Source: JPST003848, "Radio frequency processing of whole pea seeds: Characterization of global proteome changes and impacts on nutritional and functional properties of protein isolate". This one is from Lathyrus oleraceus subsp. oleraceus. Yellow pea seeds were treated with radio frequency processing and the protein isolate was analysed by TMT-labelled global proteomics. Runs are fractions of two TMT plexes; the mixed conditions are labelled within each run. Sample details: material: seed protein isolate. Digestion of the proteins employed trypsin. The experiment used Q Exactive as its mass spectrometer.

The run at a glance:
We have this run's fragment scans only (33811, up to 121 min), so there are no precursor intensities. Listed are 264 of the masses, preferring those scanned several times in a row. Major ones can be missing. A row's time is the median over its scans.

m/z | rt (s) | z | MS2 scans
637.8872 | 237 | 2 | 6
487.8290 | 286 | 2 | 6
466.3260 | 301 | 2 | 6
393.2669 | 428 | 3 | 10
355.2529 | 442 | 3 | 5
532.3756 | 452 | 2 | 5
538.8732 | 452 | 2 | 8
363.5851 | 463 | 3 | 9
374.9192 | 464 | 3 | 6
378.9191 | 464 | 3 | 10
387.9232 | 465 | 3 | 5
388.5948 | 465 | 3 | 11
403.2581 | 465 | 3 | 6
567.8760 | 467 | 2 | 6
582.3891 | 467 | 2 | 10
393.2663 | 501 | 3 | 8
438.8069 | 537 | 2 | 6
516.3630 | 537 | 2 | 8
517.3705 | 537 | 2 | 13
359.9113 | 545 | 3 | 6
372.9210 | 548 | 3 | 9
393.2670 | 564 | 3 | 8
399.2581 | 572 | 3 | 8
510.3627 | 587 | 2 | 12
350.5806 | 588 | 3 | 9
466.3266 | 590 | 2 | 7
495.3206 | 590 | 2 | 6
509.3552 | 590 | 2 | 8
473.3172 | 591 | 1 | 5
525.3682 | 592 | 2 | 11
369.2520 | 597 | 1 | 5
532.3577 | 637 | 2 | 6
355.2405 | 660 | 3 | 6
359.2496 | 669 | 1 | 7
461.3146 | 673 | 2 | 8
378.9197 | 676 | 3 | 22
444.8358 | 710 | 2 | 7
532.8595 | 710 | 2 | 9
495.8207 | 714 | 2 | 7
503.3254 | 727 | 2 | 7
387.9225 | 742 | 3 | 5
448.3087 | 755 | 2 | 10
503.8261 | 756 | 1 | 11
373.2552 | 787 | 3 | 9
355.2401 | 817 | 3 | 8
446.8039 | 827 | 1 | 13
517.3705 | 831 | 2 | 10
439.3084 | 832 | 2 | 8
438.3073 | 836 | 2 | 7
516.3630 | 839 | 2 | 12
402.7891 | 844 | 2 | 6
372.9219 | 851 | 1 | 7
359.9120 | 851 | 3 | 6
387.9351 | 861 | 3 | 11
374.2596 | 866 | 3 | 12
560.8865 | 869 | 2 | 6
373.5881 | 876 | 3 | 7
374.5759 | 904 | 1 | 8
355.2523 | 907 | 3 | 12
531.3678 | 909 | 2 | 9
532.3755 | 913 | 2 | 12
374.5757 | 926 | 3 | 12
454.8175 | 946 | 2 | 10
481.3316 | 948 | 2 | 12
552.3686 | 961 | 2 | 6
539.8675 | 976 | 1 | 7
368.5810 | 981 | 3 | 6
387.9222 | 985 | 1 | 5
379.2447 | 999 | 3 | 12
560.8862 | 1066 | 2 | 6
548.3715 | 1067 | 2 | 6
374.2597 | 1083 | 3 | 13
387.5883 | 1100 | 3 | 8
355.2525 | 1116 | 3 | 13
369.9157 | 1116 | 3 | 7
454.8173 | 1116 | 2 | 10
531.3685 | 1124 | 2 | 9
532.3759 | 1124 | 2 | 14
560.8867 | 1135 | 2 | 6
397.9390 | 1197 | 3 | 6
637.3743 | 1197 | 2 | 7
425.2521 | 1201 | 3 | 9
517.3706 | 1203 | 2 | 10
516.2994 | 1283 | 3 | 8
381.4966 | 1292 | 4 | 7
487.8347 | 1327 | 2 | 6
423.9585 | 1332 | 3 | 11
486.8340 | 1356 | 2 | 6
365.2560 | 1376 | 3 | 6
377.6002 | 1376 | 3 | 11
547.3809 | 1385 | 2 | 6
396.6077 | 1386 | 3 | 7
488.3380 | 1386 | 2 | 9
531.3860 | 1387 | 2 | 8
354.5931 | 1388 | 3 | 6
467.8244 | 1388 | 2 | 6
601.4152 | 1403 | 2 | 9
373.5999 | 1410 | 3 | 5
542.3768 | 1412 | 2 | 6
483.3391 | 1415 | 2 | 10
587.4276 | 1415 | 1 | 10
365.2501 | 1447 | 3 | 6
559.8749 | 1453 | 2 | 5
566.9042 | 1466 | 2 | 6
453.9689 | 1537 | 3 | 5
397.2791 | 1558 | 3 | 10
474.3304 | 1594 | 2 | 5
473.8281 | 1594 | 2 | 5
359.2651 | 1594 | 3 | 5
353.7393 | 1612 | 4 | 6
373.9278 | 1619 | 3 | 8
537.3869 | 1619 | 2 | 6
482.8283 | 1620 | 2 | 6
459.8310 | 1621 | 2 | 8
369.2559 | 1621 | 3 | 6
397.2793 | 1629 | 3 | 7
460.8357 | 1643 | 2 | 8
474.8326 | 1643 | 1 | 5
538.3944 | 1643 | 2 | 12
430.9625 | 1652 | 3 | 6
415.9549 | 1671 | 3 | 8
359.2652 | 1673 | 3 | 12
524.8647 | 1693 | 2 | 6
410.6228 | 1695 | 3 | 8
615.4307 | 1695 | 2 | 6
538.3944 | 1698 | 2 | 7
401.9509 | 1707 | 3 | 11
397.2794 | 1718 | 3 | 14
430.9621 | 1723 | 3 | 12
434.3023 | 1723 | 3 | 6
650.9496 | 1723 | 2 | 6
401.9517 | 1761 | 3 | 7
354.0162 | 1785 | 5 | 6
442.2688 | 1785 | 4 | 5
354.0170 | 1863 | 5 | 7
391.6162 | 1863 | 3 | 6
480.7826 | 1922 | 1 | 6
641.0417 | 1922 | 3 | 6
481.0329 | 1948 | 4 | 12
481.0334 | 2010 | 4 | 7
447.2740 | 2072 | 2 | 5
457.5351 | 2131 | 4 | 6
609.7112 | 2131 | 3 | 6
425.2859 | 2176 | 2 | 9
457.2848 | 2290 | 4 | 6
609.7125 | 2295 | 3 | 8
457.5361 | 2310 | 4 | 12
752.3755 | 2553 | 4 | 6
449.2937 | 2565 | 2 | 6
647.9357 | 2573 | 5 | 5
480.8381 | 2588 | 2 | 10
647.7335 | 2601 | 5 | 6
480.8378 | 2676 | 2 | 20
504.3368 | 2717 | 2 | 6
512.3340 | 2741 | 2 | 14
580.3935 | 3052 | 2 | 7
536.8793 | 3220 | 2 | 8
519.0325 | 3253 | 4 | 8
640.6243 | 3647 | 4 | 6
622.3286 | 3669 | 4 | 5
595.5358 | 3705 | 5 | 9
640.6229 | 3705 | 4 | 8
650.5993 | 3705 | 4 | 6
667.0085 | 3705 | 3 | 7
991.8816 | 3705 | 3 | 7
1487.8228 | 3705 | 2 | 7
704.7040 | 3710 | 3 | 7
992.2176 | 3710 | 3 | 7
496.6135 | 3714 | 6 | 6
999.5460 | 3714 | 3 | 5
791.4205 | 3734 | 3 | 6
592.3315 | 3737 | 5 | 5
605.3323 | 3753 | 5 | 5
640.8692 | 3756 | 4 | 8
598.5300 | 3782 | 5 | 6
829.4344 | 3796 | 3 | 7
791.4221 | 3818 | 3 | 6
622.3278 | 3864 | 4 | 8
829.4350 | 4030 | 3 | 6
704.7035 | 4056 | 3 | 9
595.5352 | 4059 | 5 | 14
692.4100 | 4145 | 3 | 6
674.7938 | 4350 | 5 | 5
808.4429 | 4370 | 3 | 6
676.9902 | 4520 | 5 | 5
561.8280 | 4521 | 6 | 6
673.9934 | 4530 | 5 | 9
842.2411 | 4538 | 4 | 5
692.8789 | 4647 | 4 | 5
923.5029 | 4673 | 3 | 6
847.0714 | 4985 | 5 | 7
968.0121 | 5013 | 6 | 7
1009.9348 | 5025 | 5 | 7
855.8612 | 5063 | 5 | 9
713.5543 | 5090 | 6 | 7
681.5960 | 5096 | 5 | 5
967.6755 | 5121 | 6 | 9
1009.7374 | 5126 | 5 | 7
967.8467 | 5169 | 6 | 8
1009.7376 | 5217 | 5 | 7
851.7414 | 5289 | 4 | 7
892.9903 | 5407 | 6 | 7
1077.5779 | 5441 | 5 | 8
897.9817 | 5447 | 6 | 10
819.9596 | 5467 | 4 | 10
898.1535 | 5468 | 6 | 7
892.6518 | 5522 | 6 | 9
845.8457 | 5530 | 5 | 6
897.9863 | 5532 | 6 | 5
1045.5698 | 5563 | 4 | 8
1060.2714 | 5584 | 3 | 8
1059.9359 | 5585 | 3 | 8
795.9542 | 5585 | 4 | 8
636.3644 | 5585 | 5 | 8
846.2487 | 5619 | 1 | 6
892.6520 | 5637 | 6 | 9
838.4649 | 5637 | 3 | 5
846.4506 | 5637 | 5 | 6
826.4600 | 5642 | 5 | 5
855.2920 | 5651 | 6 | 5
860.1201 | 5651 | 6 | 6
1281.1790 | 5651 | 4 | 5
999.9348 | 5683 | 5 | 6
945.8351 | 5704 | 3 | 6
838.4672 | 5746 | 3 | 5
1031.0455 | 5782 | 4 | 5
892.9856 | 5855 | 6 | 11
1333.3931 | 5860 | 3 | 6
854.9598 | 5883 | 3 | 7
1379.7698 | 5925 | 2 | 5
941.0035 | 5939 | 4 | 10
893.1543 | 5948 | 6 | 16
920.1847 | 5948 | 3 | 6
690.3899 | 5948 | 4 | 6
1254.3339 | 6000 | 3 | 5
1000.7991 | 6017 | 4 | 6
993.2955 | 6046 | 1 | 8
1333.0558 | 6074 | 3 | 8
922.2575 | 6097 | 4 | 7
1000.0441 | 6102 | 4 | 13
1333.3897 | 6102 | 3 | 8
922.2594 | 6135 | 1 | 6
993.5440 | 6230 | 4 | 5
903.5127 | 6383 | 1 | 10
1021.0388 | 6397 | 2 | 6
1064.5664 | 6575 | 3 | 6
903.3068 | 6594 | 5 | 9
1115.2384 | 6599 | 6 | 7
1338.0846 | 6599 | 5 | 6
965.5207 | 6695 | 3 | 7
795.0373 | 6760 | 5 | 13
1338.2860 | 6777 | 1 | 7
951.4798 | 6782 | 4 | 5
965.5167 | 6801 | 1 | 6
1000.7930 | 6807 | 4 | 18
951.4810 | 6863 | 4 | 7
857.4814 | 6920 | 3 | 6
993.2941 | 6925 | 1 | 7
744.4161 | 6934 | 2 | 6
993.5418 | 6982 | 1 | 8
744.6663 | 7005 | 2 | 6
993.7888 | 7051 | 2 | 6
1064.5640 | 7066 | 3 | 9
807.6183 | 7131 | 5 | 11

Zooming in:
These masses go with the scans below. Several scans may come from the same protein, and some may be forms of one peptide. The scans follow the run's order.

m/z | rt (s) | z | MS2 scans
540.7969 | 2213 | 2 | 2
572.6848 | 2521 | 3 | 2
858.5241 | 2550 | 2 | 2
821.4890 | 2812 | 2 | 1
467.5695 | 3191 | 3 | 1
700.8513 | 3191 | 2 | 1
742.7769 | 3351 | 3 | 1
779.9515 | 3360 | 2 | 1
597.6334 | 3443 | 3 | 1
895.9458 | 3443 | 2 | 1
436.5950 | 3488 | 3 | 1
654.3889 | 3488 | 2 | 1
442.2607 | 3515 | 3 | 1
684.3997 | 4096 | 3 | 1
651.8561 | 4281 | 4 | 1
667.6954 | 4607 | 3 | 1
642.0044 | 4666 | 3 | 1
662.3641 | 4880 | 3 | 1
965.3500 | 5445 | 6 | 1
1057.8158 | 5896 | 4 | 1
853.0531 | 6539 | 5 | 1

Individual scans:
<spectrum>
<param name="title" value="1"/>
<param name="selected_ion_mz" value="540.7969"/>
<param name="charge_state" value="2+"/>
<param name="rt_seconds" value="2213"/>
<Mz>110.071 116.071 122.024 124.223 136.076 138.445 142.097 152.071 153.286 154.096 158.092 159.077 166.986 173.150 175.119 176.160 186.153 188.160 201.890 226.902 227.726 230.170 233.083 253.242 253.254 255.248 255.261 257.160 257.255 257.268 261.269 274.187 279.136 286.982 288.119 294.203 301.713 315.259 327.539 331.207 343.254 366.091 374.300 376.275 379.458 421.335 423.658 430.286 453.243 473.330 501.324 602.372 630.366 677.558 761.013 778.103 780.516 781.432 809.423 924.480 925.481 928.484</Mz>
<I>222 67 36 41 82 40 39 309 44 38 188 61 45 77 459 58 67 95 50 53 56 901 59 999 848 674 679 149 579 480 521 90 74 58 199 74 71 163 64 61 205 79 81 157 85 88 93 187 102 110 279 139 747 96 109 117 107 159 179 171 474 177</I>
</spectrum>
Top hit: (+229.16)-ISAEEFR, probability 35% / (+229.16)-LSAEEFR, probability 35%
I/L variants: identical fragment masses.
Protein: Protein kinase domain-containing protein (KIW84_046021, A0A9D4XKQ5), if the peptide is right
Explained peaks (best match):
mz,ion
230.17,intact tag
630.37,b4
175.12,y1
501.32,b3
343.25,b1
158.09,y1-17
430.29,b2
315.26,a1
602.37,a4
473.33,a3

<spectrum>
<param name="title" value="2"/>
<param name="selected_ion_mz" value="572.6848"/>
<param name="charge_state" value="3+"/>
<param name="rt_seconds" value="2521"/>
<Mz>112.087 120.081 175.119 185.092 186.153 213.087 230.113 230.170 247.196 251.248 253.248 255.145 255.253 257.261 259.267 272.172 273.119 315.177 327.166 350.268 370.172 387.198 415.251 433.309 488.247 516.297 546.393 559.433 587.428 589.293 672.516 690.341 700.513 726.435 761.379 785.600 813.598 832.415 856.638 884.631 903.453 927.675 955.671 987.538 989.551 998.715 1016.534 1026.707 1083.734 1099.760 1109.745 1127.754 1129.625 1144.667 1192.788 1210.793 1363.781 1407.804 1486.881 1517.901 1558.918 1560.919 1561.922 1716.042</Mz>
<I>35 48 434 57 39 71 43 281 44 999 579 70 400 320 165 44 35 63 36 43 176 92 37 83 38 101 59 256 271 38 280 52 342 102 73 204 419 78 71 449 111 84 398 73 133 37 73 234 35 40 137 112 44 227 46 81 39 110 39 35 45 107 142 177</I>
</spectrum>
Top hit: (+229.16)-K(+229.16)LLAAATTTPDR, probability 99%
Protein: Non-specific lipid-transfer protein 1 (A0A161AT60)
Explained peaks:
mz,ion
884.63,b4
175.12,y1
813.60,b3
955.67,b5
700.51,b2
230.17,intact tag
672.52,a2
587.43,b1
559.43,a1
1026.71,b6
785.60,a3
1716.04,precursor
370.17,y3-17
1109.75,b7-18
1127.75,b7
903.45,y9
387.20,y3
927.68,a5
1210.79,b8-18
832.42,y8
1016.53,y10
761.38,y7
213.09,PD internal
856.64,a4
185.09,PD-28 internal
690.34,y6
1129.63,y11
1099.76,a7
589.29,y5
488.25,y4
998.72,a6
112.09,immonium R-17
273.12,y2-17

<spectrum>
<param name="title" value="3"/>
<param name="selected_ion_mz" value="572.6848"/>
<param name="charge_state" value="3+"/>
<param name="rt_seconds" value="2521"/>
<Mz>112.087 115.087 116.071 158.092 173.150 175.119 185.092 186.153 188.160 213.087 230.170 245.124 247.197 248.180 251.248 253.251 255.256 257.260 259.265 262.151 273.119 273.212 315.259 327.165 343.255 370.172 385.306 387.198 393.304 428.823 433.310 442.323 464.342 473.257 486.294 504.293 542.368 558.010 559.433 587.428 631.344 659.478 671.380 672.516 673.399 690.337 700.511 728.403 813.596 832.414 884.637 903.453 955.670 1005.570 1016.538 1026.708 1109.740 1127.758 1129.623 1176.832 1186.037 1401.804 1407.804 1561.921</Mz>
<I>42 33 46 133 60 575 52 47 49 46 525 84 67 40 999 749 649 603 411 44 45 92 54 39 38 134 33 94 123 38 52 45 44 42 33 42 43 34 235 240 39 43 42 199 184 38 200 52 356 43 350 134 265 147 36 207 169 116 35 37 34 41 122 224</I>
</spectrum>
Same precursor as scan 2 and at about the same time. Recurring here: scan 2's b7, y1, y3, y6, y8, y9, y10 and y11.
Top hit: (+229.16)-K(+229.16)LLAAATTTPDR, probability 99%
Protein: Non-specific lipid-transfer protein 1 (A0A161AT60)
Explained peaks:
mz,ion
175.12,y1
230.17,intact tag
813.60,b3
884.64,b4
955.67,b5
587.43,b1
559.43,a1
1026.71,b6
700.51,b2
672.52,a2
1109.74,b7-18
370.17,y3-17
903.45,y9
158.09,y1-17
1127.76,b7
387.20,y3
273.12,y2-17
832.41,y8
112.09,immonium R-17
690.34,y6
1016.54,y10
1129.62,y11

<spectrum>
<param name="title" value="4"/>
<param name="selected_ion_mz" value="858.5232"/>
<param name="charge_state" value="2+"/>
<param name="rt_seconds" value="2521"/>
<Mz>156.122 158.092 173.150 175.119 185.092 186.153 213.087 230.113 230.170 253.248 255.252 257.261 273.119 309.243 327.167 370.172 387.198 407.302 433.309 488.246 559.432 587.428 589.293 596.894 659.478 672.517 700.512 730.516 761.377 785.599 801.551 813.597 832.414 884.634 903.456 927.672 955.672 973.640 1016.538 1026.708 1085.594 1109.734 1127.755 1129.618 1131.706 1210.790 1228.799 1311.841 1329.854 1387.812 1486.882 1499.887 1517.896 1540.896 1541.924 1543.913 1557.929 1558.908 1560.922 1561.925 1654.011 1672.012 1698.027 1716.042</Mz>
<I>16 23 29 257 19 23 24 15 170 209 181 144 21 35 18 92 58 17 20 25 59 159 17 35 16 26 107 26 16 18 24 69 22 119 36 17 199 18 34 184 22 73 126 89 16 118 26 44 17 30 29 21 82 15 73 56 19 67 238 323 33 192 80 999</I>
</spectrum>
The same neutral mass as scan 2, in a different charge state and at about the same time. Shared peaks include scan 2's y3, y4, y5, y7, y8, y9, y10 and y11.
Top hit: (+229.16)-K(+229.16)LLAAATTTPDR, probability 99%
Protein: Non-specific lipid-transfer protein 1 (A0A161AT60)
Explained peaks:
mz,ion
1716.04,precursor
175.12,y1
955.67,b5
1026.71,b6
230.17,intact tag
587.43,b1
1127.76,b7
884.63,b4
1210.79,b8-18
700.51,b2
370.17,y3-17
1129.62,y11
1109.73,b7-18
1541.92,b11
813.60,b3
559.43,a1
387.20,y3
1311.84,b9-18
903.46,y9
1016.54,y10
672.52,a2
1228.80,b8
488.25,y4
158.09,y1-17
832.41,y8
273.12,y2-17
785.60,a3
927.67,a5
589.29,y5
1329.85,b9
761.38,y7

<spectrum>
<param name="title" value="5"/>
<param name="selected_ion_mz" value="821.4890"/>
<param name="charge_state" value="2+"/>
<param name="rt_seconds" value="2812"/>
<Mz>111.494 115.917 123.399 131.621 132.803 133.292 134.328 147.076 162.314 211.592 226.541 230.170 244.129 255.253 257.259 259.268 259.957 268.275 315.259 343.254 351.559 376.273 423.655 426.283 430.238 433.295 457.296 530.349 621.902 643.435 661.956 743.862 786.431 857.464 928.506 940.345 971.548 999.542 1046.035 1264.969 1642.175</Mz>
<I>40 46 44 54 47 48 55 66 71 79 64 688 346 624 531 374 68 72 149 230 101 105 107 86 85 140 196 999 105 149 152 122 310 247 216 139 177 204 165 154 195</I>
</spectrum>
Top hit: (+229.16)-LNTNNAAALPGK(+229.16), probability 99%
Protein: Non-specific lipid-transfer protein 1 (A0A161AT60)
Explained peaks:
mz,ion
530.35,y3
230.17,intact tag
786.43,b5
857.46,b6
343.25,b1
928.51,b7
999.54,b8
457.30,b2
971.55,a8
315.26,a1
643.44,y4
433.30,y2
376.27,y1

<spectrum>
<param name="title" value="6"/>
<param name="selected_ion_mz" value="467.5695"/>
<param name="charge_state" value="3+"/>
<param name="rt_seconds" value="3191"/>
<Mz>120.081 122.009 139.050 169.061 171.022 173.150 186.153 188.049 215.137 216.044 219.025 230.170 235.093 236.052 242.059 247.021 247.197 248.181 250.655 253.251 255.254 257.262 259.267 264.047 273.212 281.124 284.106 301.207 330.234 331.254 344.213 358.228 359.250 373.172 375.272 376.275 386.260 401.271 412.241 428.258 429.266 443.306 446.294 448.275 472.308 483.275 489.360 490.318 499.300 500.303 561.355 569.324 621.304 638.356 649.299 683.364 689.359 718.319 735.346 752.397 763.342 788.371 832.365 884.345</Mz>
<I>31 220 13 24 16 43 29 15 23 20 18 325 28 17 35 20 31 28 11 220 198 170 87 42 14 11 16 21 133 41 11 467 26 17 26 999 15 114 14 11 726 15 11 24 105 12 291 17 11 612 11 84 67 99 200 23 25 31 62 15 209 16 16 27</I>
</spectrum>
Top hit: [+229.1629]-QAAC[+45.9877]NC[+45.9877]LK[+229.1629], probability 90%
Protein: Non-specific lipid-transfer protein 1 (A0A161AT60)
Explained peaks:
mz,ion
376.28,y1
429.27,b2
500.30,b3
358.23,b1
230.17,intact tag
489.36,y2
763.34,b5
649.30,b4
330.23,a1
401.27,a2
472.31,a3
638.36,y3
621.30,a4
735.35,a5
264.05,C[+45.9877]N internal
359.25,y1-17
236.05,C[+45.9877]N-28 internal
752.40,y4
412.24,b2-17
483.28,b3-17

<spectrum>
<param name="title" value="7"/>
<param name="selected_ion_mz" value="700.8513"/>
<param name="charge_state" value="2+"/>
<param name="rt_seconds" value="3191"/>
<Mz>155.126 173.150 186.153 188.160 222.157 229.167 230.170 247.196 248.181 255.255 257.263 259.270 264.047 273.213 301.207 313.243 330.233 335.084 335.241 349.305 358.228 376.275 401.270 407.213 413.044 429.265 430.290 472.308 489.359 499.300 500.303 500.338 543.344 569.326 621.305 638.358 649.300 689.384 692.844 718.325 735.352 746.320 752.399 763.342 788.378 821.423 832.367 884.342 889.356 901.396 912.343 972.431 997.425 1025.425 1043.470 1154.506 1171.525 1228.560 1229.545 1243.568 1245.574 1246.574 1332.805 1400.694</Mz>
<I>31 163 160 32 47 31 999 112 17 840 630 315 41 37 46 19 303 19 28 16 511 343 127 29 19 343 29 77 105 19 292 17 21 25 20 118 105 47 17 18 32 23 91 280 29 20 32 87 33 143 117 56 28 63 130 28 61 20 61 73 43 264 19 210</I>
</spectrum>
The same neutral mass as scan 6, at another charge and at about the same time. Recurring here: that scan's b2, b3, b4, b5, y1, y2, y3 and y4.
Top hit: [+229.1629]-QAAC[+45.9877]NC[+45.9877]LK[+229.1629], probability 90%
Protein: Non-specific lipid-transfer protein 1 (A0A161AT60)
Explained peaks:
mz,ion
230.17,intact tag
358.23,b1
376.28,y1
429.27,b2
330.23,a1
500.30,b3
763.34,b5
1400.69,precursor
901.40,y5
1043.47,y7
401.27,a2
638.36,y3
912.34,b6
649.30,b4
489.36,y2
752.40,y4
884.34,a6
472.31,a3
1025.43,b7
972.43,y6
735.35,a5
997.43,a7
746.32,b5-17
621.31,a4
413.04,C[+45.9877]NC[+45.9877] internal
335.08,AC[+45.9877]N internal

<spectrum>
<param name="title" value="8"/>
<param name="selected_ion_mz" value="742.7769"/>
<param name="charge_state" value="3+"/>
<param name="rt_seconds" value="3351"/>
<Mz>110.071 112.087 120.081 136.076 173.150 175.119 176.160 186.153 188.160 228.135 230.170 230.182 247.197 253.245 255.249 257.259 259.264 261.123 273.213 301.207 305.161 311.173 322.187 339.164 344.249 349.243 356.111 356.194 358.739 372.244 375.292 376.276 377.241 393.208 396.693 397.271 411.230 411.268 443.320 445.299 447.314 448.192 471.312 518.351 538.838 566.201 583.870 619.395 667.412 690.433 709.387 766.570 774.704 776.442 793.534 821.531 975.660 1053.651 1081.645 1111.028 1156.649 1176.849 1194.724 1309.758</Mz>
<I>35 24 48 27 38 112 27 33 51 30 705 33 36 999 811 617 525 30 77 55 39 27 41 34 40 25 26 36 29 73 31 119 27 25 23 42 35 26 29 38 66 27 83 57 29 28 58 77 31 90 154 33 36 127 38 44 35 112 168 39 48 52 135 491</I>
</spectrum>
Top hit: (+229.16)-FSK(+229.16)PYIDQVATAAK(+229.16), probability 98%
Protein: Uncharacterized protein (KIW84_050848, A0A9D4WKU0)
Explained peaks:
mz,ion
230.17,intact tag
1309.76,b7
1081.65,b5
1194.72,b6
376.28,y1
1053.65,a5
690.43,y5
619.40,y4
447.31,y2
518.35,y3
120.08,immonium F
821.53,b3
793.53,a3
136.08,immonium Y
377.24,b1
411.27,b3(2+)
349.24,a1

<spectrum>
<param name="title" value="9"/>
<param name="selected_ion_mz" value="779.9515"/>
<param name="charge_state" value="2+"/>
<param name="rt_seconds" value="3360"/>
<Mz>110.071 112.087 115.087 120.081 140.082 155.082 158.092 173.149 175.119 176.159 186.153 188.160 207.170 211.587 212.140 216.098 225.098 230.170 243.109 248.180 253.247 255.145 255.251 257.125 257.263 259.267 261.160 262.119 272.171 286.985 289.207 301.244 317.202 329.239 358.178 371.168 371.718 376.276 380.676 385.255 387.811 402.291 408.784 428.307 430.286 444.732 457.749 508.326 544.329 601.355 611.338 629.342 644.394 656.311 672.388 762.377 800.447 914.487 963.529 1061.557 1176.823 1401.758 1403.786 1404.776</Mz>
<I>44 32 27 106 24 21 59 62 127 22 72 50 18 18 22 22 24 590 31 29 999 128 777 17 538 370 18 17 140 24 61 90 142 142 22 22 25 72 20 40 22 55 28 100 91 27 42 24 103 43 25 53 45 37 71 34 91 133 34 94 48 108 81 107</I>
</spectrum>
Top hit: (+229.16)-SLNQQNFLLPR, probability 99%
Protein: DUF3700 domain-containing protein (KIW84_065526, A0A9D5AAI0)
Explained peaks:
mz,ion
230.17,intact tag
317.20,b1
272.17,y2
914.49,b6
255.15,y2-17
175.12,y1
120.08,immonium F
544.33,b3
1061.56,b7
430.29,b2
800.45,b5
672.39,b4
289.21,a1
158.09,y1-17
402.29,a2
644.39,a4
385.26,y3
112.09,immonium R-17
371.72,y6-17(2+)
371.17,NQQ internal

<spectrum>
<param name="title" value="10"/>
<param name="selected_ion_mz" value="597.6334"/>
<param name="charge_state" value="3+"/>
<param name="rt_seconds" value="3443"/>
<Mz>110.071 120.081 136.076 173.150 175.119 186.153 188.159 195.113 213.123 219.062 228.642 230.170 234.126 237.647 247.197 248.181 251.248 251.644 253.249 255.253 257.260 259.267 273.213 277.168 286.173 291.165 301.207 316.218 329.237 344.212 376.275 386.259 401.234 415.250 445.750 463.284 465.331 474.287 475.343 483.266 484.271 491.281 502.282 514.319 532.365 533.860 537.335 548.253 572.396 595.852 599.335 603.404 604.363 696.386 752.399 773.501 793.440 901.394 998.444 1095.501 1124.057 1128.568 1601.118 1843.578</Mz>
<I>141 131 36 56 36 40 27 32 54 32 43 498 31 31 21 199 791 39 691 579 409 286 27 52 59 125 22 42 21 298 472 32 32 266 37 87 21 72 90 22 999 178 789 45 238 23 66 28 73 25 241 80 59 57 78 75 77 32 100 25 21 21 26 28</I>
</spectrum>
Top hit: [+229.1629]-NASPPPPC[+45.9877]C[+45.9877]AGVK[+229.1629], probability 90%
Protein: Non-specific lipid-transfer protein 1 (A0A161AT60)
Explained peaks:
mz,ion
484.27,b3-18
502.28,b3
230.17,intact tag
376.28,y1
344.21,b1
415.25,b2
599.34,b4
532.37,y3
998.44,y7
475.34,y2
603.40,y4
752.40,y5
793.44,b6
474.29,a3
696.39,b5
316.22,a1
901.39,y6
195.11,PP internal
548.25,y8(2+)
1095.50,y8

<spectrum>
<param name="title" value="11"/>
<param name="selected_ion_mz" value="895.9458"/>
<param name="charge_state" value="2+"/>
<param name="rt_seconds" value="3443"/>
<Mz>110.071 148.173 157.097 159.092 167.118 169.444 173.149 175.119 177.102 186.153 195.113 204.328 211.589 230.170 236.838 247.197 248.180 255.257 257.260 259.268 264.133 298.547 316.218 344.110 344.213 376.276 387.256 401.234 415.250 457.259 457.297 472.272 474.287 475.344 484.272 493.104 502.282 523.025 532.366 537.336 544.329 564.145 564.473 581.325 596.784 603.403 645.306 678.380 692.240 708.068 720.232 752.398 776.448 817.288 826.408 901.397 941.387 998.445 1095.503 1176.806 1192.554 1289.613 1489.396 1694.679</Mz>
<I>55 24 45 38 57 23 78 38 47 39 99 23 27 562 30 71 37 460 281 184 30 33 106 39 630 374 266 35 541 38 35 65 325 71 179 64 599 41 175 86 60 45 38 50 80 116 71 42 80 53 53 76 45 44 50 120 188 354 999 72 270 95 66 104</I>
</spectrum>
The same neutral mass as scan 10, in a different charge state and at about the same time. Recurring here: that scan's y1, y2, y3, y4, y5, y6, y7 and y8.
Top hit: [+229.1629]-NASPPPPC[+45.9877]C[+45.9877]AGVK[+229.1629], probability 90%
Protein: Non-specific lipid-transfer protein 1 (A0A161AT60)
Explained peaks:
mz,ion
1095.50,y8
344.21,b1
502.28,b3
230.17,intact tag
415.25,b2
376.28,y1
998.45,y7
474.29,a3
1192.55,y9
387.26,a2
484.27,b3-18
532.37,y3
901.40,y6
603.40,y4
316.22,a1
195.11,PP internal
1289.61,y10
596.78,y9(2+)
752.40,y5
475.34,y2
645.31,y10(2+)
493.10,PPC[+45.9877]C[+45.9877] internal
167.12,PP-28 internal
581.33,b4-18
157.10,GV internal
564.15,PPC[+45.9877]C[+45.9877]A internal
678.38,b5-18
344.11,PPC[+45.9877] internal

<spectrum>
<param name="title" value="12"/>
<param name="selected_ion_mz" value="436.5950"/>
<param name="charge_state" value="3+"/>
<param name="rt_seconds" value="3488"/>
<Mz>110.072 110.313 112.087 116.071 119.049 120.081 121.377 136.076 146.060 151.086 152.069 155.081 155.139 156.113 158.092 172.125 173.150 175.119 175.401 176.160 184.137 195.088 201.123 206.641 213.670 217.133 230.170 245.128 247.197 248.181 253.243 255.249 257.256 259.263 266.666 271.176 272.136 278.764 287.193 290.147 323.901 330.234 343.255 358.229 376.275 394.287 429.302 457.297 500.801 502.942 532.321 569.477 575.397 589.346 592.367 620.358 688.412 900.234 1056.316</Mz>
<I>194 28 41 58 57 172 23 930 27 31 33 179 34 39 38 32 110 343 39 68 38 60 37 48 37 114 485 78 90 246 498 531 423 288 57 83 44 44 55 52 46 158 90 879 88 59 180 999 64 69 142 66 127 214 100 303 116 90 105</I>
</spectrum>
Top hit: (+229.16)-QVYVGPFLR, probability 99%
Protein: Polyadenylate-binding protein (KIW84_073253, A0A9D4VN47)
Explained peaks:
mz,ion
457.30,b2
136.08,immonium Y
358.23,b1
230.17,intact tag
175.12,y1
620.36,b3
589.35,y5
429.30,a2
155.08,GP internal
120.08,immonium F
330.23,a1
532.32,y4
688.41,y6
217.13,PF-28 internal
592.37,a3
271.18,y2-17
245.13,PF internal
266.67,y4(2+)
112.09,immonium R-17
158.09,y1-17

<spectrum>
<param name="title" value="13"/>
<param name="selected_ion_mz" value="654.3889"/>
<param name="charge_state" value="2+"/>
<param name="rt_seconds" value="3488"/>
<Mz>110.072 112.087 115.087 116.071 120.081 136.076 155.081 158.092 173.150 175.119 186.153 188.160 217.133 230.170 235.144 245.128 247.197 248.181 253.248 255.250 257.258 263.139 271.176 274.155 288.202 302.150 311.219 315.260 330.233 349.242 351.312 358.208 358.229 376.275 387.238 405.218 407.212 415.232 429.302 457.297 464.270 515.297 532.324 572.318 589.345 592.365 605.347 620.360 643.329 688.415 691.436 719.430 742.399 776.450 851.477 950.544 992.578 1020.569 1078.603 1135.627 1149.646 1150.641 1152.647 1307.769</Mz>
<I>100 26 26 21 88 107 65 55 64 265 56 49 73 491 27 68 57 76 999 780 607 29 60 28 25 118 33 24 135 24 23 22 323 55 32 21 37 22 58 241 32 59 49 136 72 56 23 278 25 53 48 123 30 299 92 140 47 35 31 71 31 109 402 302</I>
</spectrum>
Same neutral mass as scan 12, in a different charge state and at about the same time. Shared peaks include that scan's b1, b2, b3, y1, y4, y5 and y6.
Top hit: (+229.16)-QVYVGPFLR, probability 99%
Protein: Polyadenylate-binding protein (KIW84_073253, A0A9D4VN47)
Explained peaks:
mz,ion
230.17,intact tag
358.23,b1
1307.77,precursor
776.45,b5
620.36,b3
175.12,y1
457.30,b2
950.54,y8
572.32,y5-17
330.23,a1
719.43,b4
302.15,GPF internal
136.08,immonium Y
851.48,y7
120.08,immonium F
589.35,y5
271.18,y2-17
515.30,y4-17
429.30,a2
592.37,a3
158.09,y1-17
688.42,y6
532.32,y4
691.44,a4
992.58,a7
1020.57,b7
112.09,immonium R-17
288.20,y2
415.23,GPFL internal

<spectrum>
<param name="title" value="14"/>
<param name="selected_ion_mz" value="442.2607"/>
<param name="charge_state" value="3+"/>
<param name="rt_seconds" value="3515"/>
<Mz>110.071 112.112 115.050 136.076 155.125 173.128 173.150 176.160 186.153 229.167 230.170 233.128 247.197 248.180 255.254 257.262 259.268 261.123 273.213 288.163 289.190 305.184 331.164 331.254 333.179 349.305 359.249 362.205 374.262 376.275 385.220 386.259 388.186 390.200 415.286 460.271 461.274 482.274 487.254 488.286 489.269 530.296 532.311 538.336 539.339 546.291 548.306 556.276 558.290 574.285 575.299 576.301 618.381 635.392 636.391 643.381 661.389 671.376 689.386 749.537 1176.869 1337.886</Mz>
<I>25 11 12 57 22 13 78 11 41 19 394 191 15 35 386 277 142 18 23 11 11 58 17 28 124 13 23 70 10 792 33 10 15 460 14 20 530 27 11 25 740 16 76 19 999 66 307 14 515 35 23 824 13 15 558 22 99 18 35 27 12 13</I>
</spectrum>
Top hit: [+229.1629]-CGVSIPYK[+229.1629], probability 90%
Protein: Non-specific lipid-transfer protein 1 (A0A161AT60)
Explained peaks:
mz,ion
539.34,y2
576.30,b4
376.28,y1
489.27,b3
636.39,y3
461.27,a3
558.29,b4-18
390.20,b2
230.17,intact tag
548.31,a4
233.13,PY-28 internal
333.18,b1
661.39,a5
362.21,a2
305.18,a1
136.08,immonium Y
689.39,b5
488.29,y7-17(2+)
359.25,y1-17
671.38,b5-18
261.12,PY internal
618.38,y3-18

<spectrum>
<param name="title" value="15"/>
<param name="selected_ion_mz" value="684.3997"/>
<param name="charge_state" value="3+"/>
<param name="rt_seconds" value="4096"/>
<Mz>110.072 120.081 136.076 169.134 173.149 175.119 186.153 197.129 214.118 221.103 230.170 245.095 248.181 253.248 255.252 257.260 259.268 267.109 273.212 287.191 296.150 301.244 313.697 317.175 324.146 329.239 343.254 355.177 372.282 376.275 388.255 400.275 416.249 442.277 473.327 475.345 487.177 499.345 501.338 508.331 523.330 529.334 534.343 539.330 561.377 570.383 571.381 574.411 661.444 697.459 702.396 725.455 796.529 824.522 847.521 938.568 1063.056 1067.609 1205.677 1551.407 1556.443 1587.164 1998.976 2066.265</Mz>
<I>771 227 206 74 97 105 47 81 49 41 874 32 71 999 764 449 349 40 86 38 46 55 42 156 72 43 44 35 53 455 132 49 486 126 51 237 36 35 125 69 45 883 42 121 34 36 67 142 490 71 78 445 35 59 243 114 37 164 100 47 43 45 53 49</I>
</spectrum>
Top hit: (+229.16)-WIPVVNEHWSVVK(+229.16), probability 99%
Protein: Uncharacterized protein (KIW84_050848, A0A9D4WKU0)
Explained peaks:
mz,ion
529.33,b2
230.17,intact tag
110.07,immonium H
661.44,y4
416.25,b1
376.28,y1
725.46,b4
847.52,y5
475.35,y2
1067.61,b7
574.41,y3
388.26,a1
501.34,a2
938.57,b6
197.13,PV internal
169.13,PV-28 internal
324.15,HW internal
697.46,a4
824.52,b5
214.12,VN internal
296.15,HW-28 internal
267.11,EH internal
796.53,a5

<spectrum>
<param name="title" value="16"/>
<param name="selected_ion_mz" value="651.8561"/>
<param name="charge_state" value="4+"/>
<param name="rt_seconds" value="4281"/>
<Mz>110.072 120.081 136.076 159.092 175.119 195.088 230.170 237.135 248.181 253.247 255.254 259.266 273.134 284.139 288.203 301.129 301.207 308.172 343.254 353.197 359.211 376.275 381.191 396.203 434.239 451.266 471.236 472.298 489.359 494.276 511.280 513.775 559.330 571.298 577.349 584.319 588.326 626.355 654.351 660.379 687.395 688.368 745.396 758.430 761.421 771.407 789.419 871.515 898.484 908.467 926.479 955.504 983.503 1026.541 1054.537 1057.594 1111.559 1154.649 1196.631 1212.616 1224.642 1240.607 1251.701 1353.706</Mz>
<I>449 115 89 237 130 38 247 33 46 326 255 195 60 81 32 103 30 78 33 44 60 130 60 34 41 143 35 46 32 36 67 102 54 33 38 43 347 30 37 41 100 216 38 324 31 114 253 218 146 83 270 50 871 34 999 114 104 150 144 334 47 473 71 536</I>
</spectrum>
Top hit: (+229.16)-ELSETHGAWLPPWLAVHYLR, probability 99%
Protein: Uncharacterized protein (KIW84_050848, A0A9D4WKU0)
Explained peaks:
mz,ion
1054.54,b8
983.50,b7
1353.71,b10
1240.61,b9
110.07,immonium H
588.33,y4
1212.62,a9
758.43,y6
926.48,b6
789.42,b5
230.17,intact tag
159.09,immonium W
871.52,y7
688.37,b4
1154.65,y9
898.48,a6
451.27,y3
175.12,y1
771.41,b5-18
1057.59,y8
301.13,HY internal
687.40,y5
136.08,immonium Y
908.47,b6-18
284.14,PW internal
308.17,AVH internal
1251.70,y10
359.21,b1
381.19,PPW internal
273.13,HY-28 internal
559.33,b3
955.50,a7
472.30,b2
660.38,a4
434.24,y3-17
195.09,HG internal
494.28,WLPP internal
471.24,AVHY internal
1026.54,a8
237.14,VH internal
571.30,y4-17
288.20,y2
761.42,a5
626.36,y10(2+)

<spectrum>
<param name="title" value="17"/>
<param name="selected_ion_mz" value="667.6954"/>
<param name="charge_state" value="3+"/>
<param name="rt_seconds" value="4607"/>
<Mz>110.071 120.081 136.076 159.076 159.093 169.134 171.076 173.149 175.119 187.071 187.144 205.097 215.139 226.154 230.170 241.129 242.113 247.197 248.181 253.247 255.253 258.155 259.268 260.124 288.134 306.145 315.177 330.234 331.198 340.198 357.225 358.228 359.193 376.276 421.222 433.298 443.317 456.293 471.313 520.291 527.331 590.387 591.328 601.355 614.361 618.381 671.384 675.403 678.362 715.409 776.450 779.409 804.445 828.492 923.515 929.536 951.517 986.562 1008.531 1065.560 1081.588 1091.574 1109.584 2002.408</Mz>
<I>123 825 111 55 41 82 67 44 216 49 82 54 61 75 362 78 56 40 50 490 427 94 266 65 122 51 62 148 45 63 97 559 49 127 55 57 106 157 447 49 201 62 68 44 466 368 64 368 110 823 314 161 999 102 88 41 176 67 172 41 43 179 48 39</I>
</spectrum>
Top hit: (+229.16)-QIFGEFGTITSAVVM(+15.99)R, probability 99%
Protein: Polyadenylate-binding protein (KIW84_073253, A0A9D4VN47)
Explained peaks:
mz,ion
804.45,b5
120.08,immonium F
715.41,y7-64
358.23,b1
614.36,y6-64
471.31,b2
618.38,b3
675.40,b4
230.17,intact tag
776.45,a5
175.12,y1
527.33,y5-64
1091.57,b8-18
951.52,b6
1008.53,b7
779.41,y7
456.29,y4-64
330.23,a1
288.13,FGT-18 internal
678.36,y6
443.32,a2
828.49,y8-64
357.23,y3-64
258.16,y2-64
923.52,a6
187.14,TI-28 internal
591.33,y5
986.56,y10-64
260.12,TSA internal
590.39,a3
215.14,TI internal
242.11,TSA-18 internal
421.22,y3
159.08,GT internal
205.10,FG internal
306.15,FGT internal
520.29,y4
187.07,GE internal
359.19,TSAV internal
1109.58,b8
601.36,b3-17
1081.59,a8
929.54,y9-64

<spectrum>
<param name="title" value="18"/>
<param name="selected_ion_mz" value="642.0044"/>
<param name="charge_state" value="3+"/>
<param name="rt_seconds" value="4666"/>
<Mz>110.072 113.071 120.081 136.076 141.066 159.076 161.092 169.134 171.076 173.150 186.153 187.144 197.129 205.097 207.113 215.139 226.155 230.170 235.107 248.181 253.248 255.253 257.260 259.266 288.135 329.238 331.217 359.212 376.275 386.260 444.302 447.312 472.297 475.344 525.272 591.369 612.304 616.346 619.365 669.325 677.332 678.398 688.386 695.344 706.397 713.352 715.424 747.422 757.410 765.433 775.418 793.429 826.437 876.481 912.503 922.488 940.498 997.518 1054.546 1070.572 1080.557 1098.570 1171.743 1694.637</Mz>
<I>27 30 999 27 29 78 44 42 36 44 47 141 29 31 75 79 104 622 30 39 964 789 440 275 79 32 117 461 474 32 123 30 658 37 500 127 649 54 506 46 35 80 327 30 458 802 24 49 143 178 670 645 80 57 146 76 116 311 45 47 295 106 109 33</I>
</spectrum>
Top hit: [+229.1629]-ELFSSFGTITSC[+45.9877]K[+229.1629], probability 90%
Protein: Polyadenylate-binding protein (KIW84_073253, A0A9D4VN47)
Explained peaks:
mz,ion
120.08,immonium F
713.35,y4
775.42,b5-18
472.30,b2
612.30,y3
793.43,b5
230.17,intact tag
619.37,b3
525.27,y2
376.28,y1
359.21,b1
706.40,b4
688.39,b4-18
997.52,b7
1080.56,b8-18
765.43,a5
912.50,a6
187.14,TI-28 internal
591.37,a3
444.30,a2
331.22,a1
940.50,b6
1098.57,b8
678.40,a4
826.44,y5
215.14,TI internal
159.08,GT internal
922.49,b6-18
207.11,FS-28 internal
1070.57,a8
205.10,FG internal
695.34,y4-18
235.11,FS internal
197.13,TI-18 internal
141.07,GT-18 internal

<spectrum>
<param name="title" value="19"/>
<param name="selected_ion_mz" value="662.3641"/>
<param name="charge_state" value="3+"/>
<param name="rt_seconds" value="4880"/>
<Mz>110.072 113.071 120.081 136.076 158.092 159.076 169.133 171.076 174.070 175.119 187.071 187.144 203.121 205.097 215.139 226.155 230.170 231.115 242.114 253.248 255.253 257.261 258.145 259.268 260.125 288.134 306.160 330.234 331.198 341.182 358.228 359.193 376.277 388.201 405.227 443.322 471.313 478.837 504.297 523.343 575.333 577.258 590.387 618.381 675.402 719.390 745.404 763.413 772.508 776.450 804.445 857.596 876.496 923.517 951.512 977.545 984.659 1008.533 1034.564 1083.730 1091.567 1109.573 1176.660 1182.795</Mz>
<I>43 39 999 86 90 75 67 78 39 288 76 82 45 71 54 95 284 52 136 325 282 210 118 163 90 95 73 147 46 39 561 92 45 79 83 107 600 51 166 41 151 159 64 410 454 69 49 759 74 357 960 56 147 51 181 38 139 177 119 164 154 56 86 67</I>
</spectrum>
Compared with scan 17, this peptide measures about 15.99 Da lighter. The peaks in common include scan 17's b2, b3, b4, b5, b6, b7, b8 and y1. Moved by the same mass: that scan's y3 to 405.23, y4 to 504.30, y5 to 575.33, y7 to 763.41.
Top hit: (+229.16)-QIFGEFGTITSAVVMR, probability 99%
Protein: Polyadenylate-binding protein (KIW84_073253, A0A9D4VN47)
Explained peaks:
mz,ion
120.08,immonium F
804.45,b5
763.41,y7
471.31,b2
358.23,b1
675.40,b4
618.38,b3
776.45,a5
175.12,y1
230.17,intact tag
951.51,b6
1008.53,b7
504.30,y4
1091.57,b8-18
575.33,y5
330.23,a1
876.50,y8
242.11,TSA-18 internal
1034.56,y10
258.15,SAV internal
443.32,a2
359.19,TSAV internal
260.13,TSA internal
158.09,y1-17
405.23,y3
187.14,TI-28 internal
388.20,y3-17
187.07,GE internal
159.08,GT internal
306.16,y2
205.10,FG internal
590.39,a3
1109.57,b8
215.14,TI internal
231.12,VM internal
923.52,a6
745.40,y7-18
203.12,VM-28 internal
977.55,y9

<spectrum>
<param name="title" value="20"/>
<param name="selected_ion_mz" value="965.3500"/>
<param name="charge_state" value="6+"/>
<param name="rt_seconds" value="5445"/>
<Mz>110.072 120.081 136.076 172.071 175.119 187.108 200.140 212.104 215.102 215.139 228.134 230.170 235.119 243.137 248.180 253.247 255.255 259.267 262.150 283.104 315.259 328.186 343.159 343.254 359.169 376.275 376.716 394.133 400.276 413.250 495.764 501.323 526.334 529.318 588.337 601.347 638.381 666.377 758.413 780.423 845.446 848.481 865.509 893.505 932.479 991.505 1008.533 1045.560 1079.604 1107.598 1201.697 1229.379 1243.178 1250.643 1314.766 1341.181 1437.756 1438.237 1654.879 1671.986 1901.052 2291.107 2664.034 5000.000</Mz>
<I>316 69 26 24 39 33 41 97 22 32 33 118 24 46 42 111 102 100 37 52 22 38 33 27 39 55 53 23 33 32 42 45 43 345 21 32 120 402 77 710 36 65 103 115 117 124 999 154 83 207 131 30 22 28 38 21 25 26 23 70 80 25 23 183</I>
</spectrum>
Top hit: unidentified

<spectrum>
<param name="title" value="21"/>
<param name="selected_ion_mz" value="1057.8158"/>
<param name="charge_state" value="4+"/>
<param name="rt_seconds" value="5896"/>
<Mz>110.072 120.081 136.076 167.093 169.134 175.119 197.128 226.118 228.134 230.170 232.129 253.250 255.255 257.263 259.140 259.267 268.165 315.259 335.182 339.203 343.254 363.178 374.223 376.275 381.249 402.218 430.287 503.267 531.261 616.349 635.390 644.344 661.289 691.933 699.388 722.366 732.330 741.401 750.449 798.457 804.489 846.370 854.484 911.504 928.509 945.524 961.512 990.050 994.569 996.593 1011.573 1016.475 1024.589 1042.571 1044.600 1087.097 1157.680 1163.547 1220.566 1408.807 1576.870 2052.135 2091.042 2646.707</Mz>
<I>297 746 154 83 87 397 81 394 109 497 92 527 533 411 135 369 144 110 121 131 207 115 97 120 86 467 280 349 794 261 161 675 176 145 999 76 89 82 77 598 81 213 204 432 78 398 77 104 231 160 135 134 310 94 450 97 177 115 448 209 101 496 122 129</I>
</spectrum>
Top hit: unknown

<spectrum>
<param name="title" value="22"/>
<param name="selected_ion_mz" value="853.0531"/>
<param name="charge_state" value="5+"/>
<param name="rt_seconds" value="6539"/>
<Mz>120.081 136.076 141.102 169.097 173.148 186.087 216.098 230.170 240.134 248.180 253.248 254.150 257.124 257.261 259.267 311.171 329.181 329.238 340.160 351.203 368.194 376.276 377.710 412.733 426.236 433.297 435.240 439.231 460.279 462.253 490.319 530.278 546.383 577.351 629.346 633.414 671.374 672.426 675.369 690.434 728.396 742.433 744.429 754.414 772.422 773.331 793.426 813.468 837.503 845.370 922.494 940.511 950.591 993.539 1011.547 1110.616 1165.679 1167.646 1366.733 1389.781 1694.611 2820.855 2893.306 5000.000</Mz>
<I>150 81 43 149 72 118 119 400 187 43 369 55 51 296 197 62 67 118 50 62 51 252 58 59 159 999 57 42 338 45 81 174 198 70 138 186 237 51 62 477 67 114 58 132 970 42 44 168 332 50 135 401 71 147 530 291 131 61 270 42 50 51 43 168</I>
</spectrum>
Top hit: (+229.16)-VMPNTPAAVGQAASVMSLGGAATEEDANLISQLFGSIGK(+229.16), probability 90%
Protein: Pyrroline-5-carboxylate reductase (PROC, Q04708)
Explained peaks:
mz,ion
433.30,y2
772.42,b5
1011.55,b8
690.43,y5
940.51,b7
230.17,intact tag
460.28,b2
837.50,y6
1110.62,b9
1366.73,b12
376.28,y1
671.37,b4
546.38,y3
240.13,PAA internal
633.41,y4
120.08,immonium F
169.10,PA internal
993.54,b8-18
922.49,b7-18
754.41,b5-18
1165.68,y9
216.10,NT internal
329.24,b1
186.09,GQ internal
950.59,y7
329.18,ISQ internal
311.17,ISQ-18 internal
1167.65,b10
744.43,a5
672.43,y5-18
257.12,GQA internal
141.10,PA-28 internal

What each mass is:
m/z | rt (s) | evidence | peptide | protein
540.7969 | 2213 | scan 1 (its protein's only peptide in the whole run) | (+229.16)-ISAEEFR (only a guess) | Protein kinase domain-containing protein (A0A9D4XKQ5), if the peptide is right (rests on one peptide)
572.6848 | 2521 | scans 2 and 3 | (+229.16)-K(+229.16)LLAAATTTPDR | Non-specific lipid-transfer protein 1 (A0A161AT60)
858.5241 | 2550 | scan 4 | (+229.16)-K(+229.16)LLAAATTTPDR | Non-specific lipid-transfer protein 1 (A0A161AT60)
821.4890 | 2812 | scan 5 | (+229.16)-LNTNNAAALPGK(+229.16) | Non-specific lipid-transfer protein 1 (A0A161AT60)
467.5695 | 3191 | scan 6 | [+229.1629]-QAAC[+45.9877]NC[+45.9877]LK[+229.1629] | Non-specific lipid-transfer protein 1 (A0A161AT60)
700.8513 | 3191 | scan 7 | [+229.1629]-QAAC[+45.9877]NC[+45.9877]LK[+229.1629] | Non-specific lipid-transfer protein 1 (A0A161AT60)
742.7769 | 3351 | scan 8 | (+229.16)-FSK(+229.16)PYIDQVATAAK(+229.16) | Uncharacterized protein (A0A9D4WKU0)
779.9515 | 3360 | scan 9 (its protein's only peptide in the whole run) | (+229.16)-SLNQQNFLLPR | DUF3700 domain-containing protein (A0A9D5AAI0) (rests on one peptide)
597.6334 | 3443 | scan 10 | [+229.1629]-NASPPPPC[+45.9877]C[+45.9877]AGVK[+229.1629] | Non-specific lipid-transfer protein 1 (A0A161AT60)
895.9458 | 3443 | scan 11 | [+229.1629]-NASPPPPC[+45.9877]C[+45.9877]AGVK[+229.1629] | Non-specific lipid-transfer protein 1 (A0A161AT60)
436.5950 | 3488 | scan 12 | (+229.16)-QVYVGPFLR | Polyadenylate-binding protein (A0A9D4VN47)
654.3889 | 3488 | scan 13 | (+229.16)-QVYVGPFLR | Polyadenylate-binding protein (A0A9D4VN47)
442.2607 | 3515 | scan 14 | [+229.1629]-CGVSIPYK[+229.1629] | Non-specific lipid-transfer protein 1 (A0A161AT60)
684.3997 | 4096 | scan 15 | (+229.16)-WIPVVNEHWSVVK(+229.16) | Uncharacterized protein (A0A9D4WKU0)
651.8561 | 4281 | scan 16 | (+229.16)-ELSETHGAWLPPWLAVHYLR | Uncharacterized protein (A0A9D4WKU0)
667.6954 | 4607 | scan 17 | (+229.16)-QIFGEFGTITSAVVM(+15.99)R | Polyadenylate-binding protein (A0A9D4VN47)
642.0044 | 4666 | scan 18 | [+229.1629]-ELFSSFGTITSC[+45.9877]K[+229.1629] | Polyadenylate-binding protein (A0A9D4VN47)
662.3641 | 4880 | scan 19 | (+229.16)-QIFGEFGTITSAVVMR | Polyadenylate-binding protein (A0A9D4VN47)
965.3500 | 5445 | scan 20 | unknown | -
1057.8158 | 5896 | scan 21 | unknown | -
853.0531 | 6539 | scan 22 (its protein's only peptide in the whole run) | (+229.16)-VMPNTPAAVGQAASVMSLGGAATEEDANLISQLFGSIGK(+229.16) | PROC (rests on one peptide)

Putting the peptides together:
- Scans 2, 3, 4, 5, 6, 7, 10, 11 and 14: 5 peptides of Non-specific lipid-transfer protein 1 (A0A161AT60). These scans cover residues 48-80 and 89-108 of its 120 residues.
- Scans 8, 15 and 16: 3 peptides of Uncharacterized protein (KIW84_050848, A0A9D4WKU0). These scans cover residues 194-213, 259-271 and 317-330 of its 438 residues.
- Scans 12, 13, 17, 18 and 19: 3 peptides of Polyadenylate-binding protein (KIW84_073253, A0A9D4VN47). These scans cover residues 195-203, 235-250 and 338-350 of its 658 residues.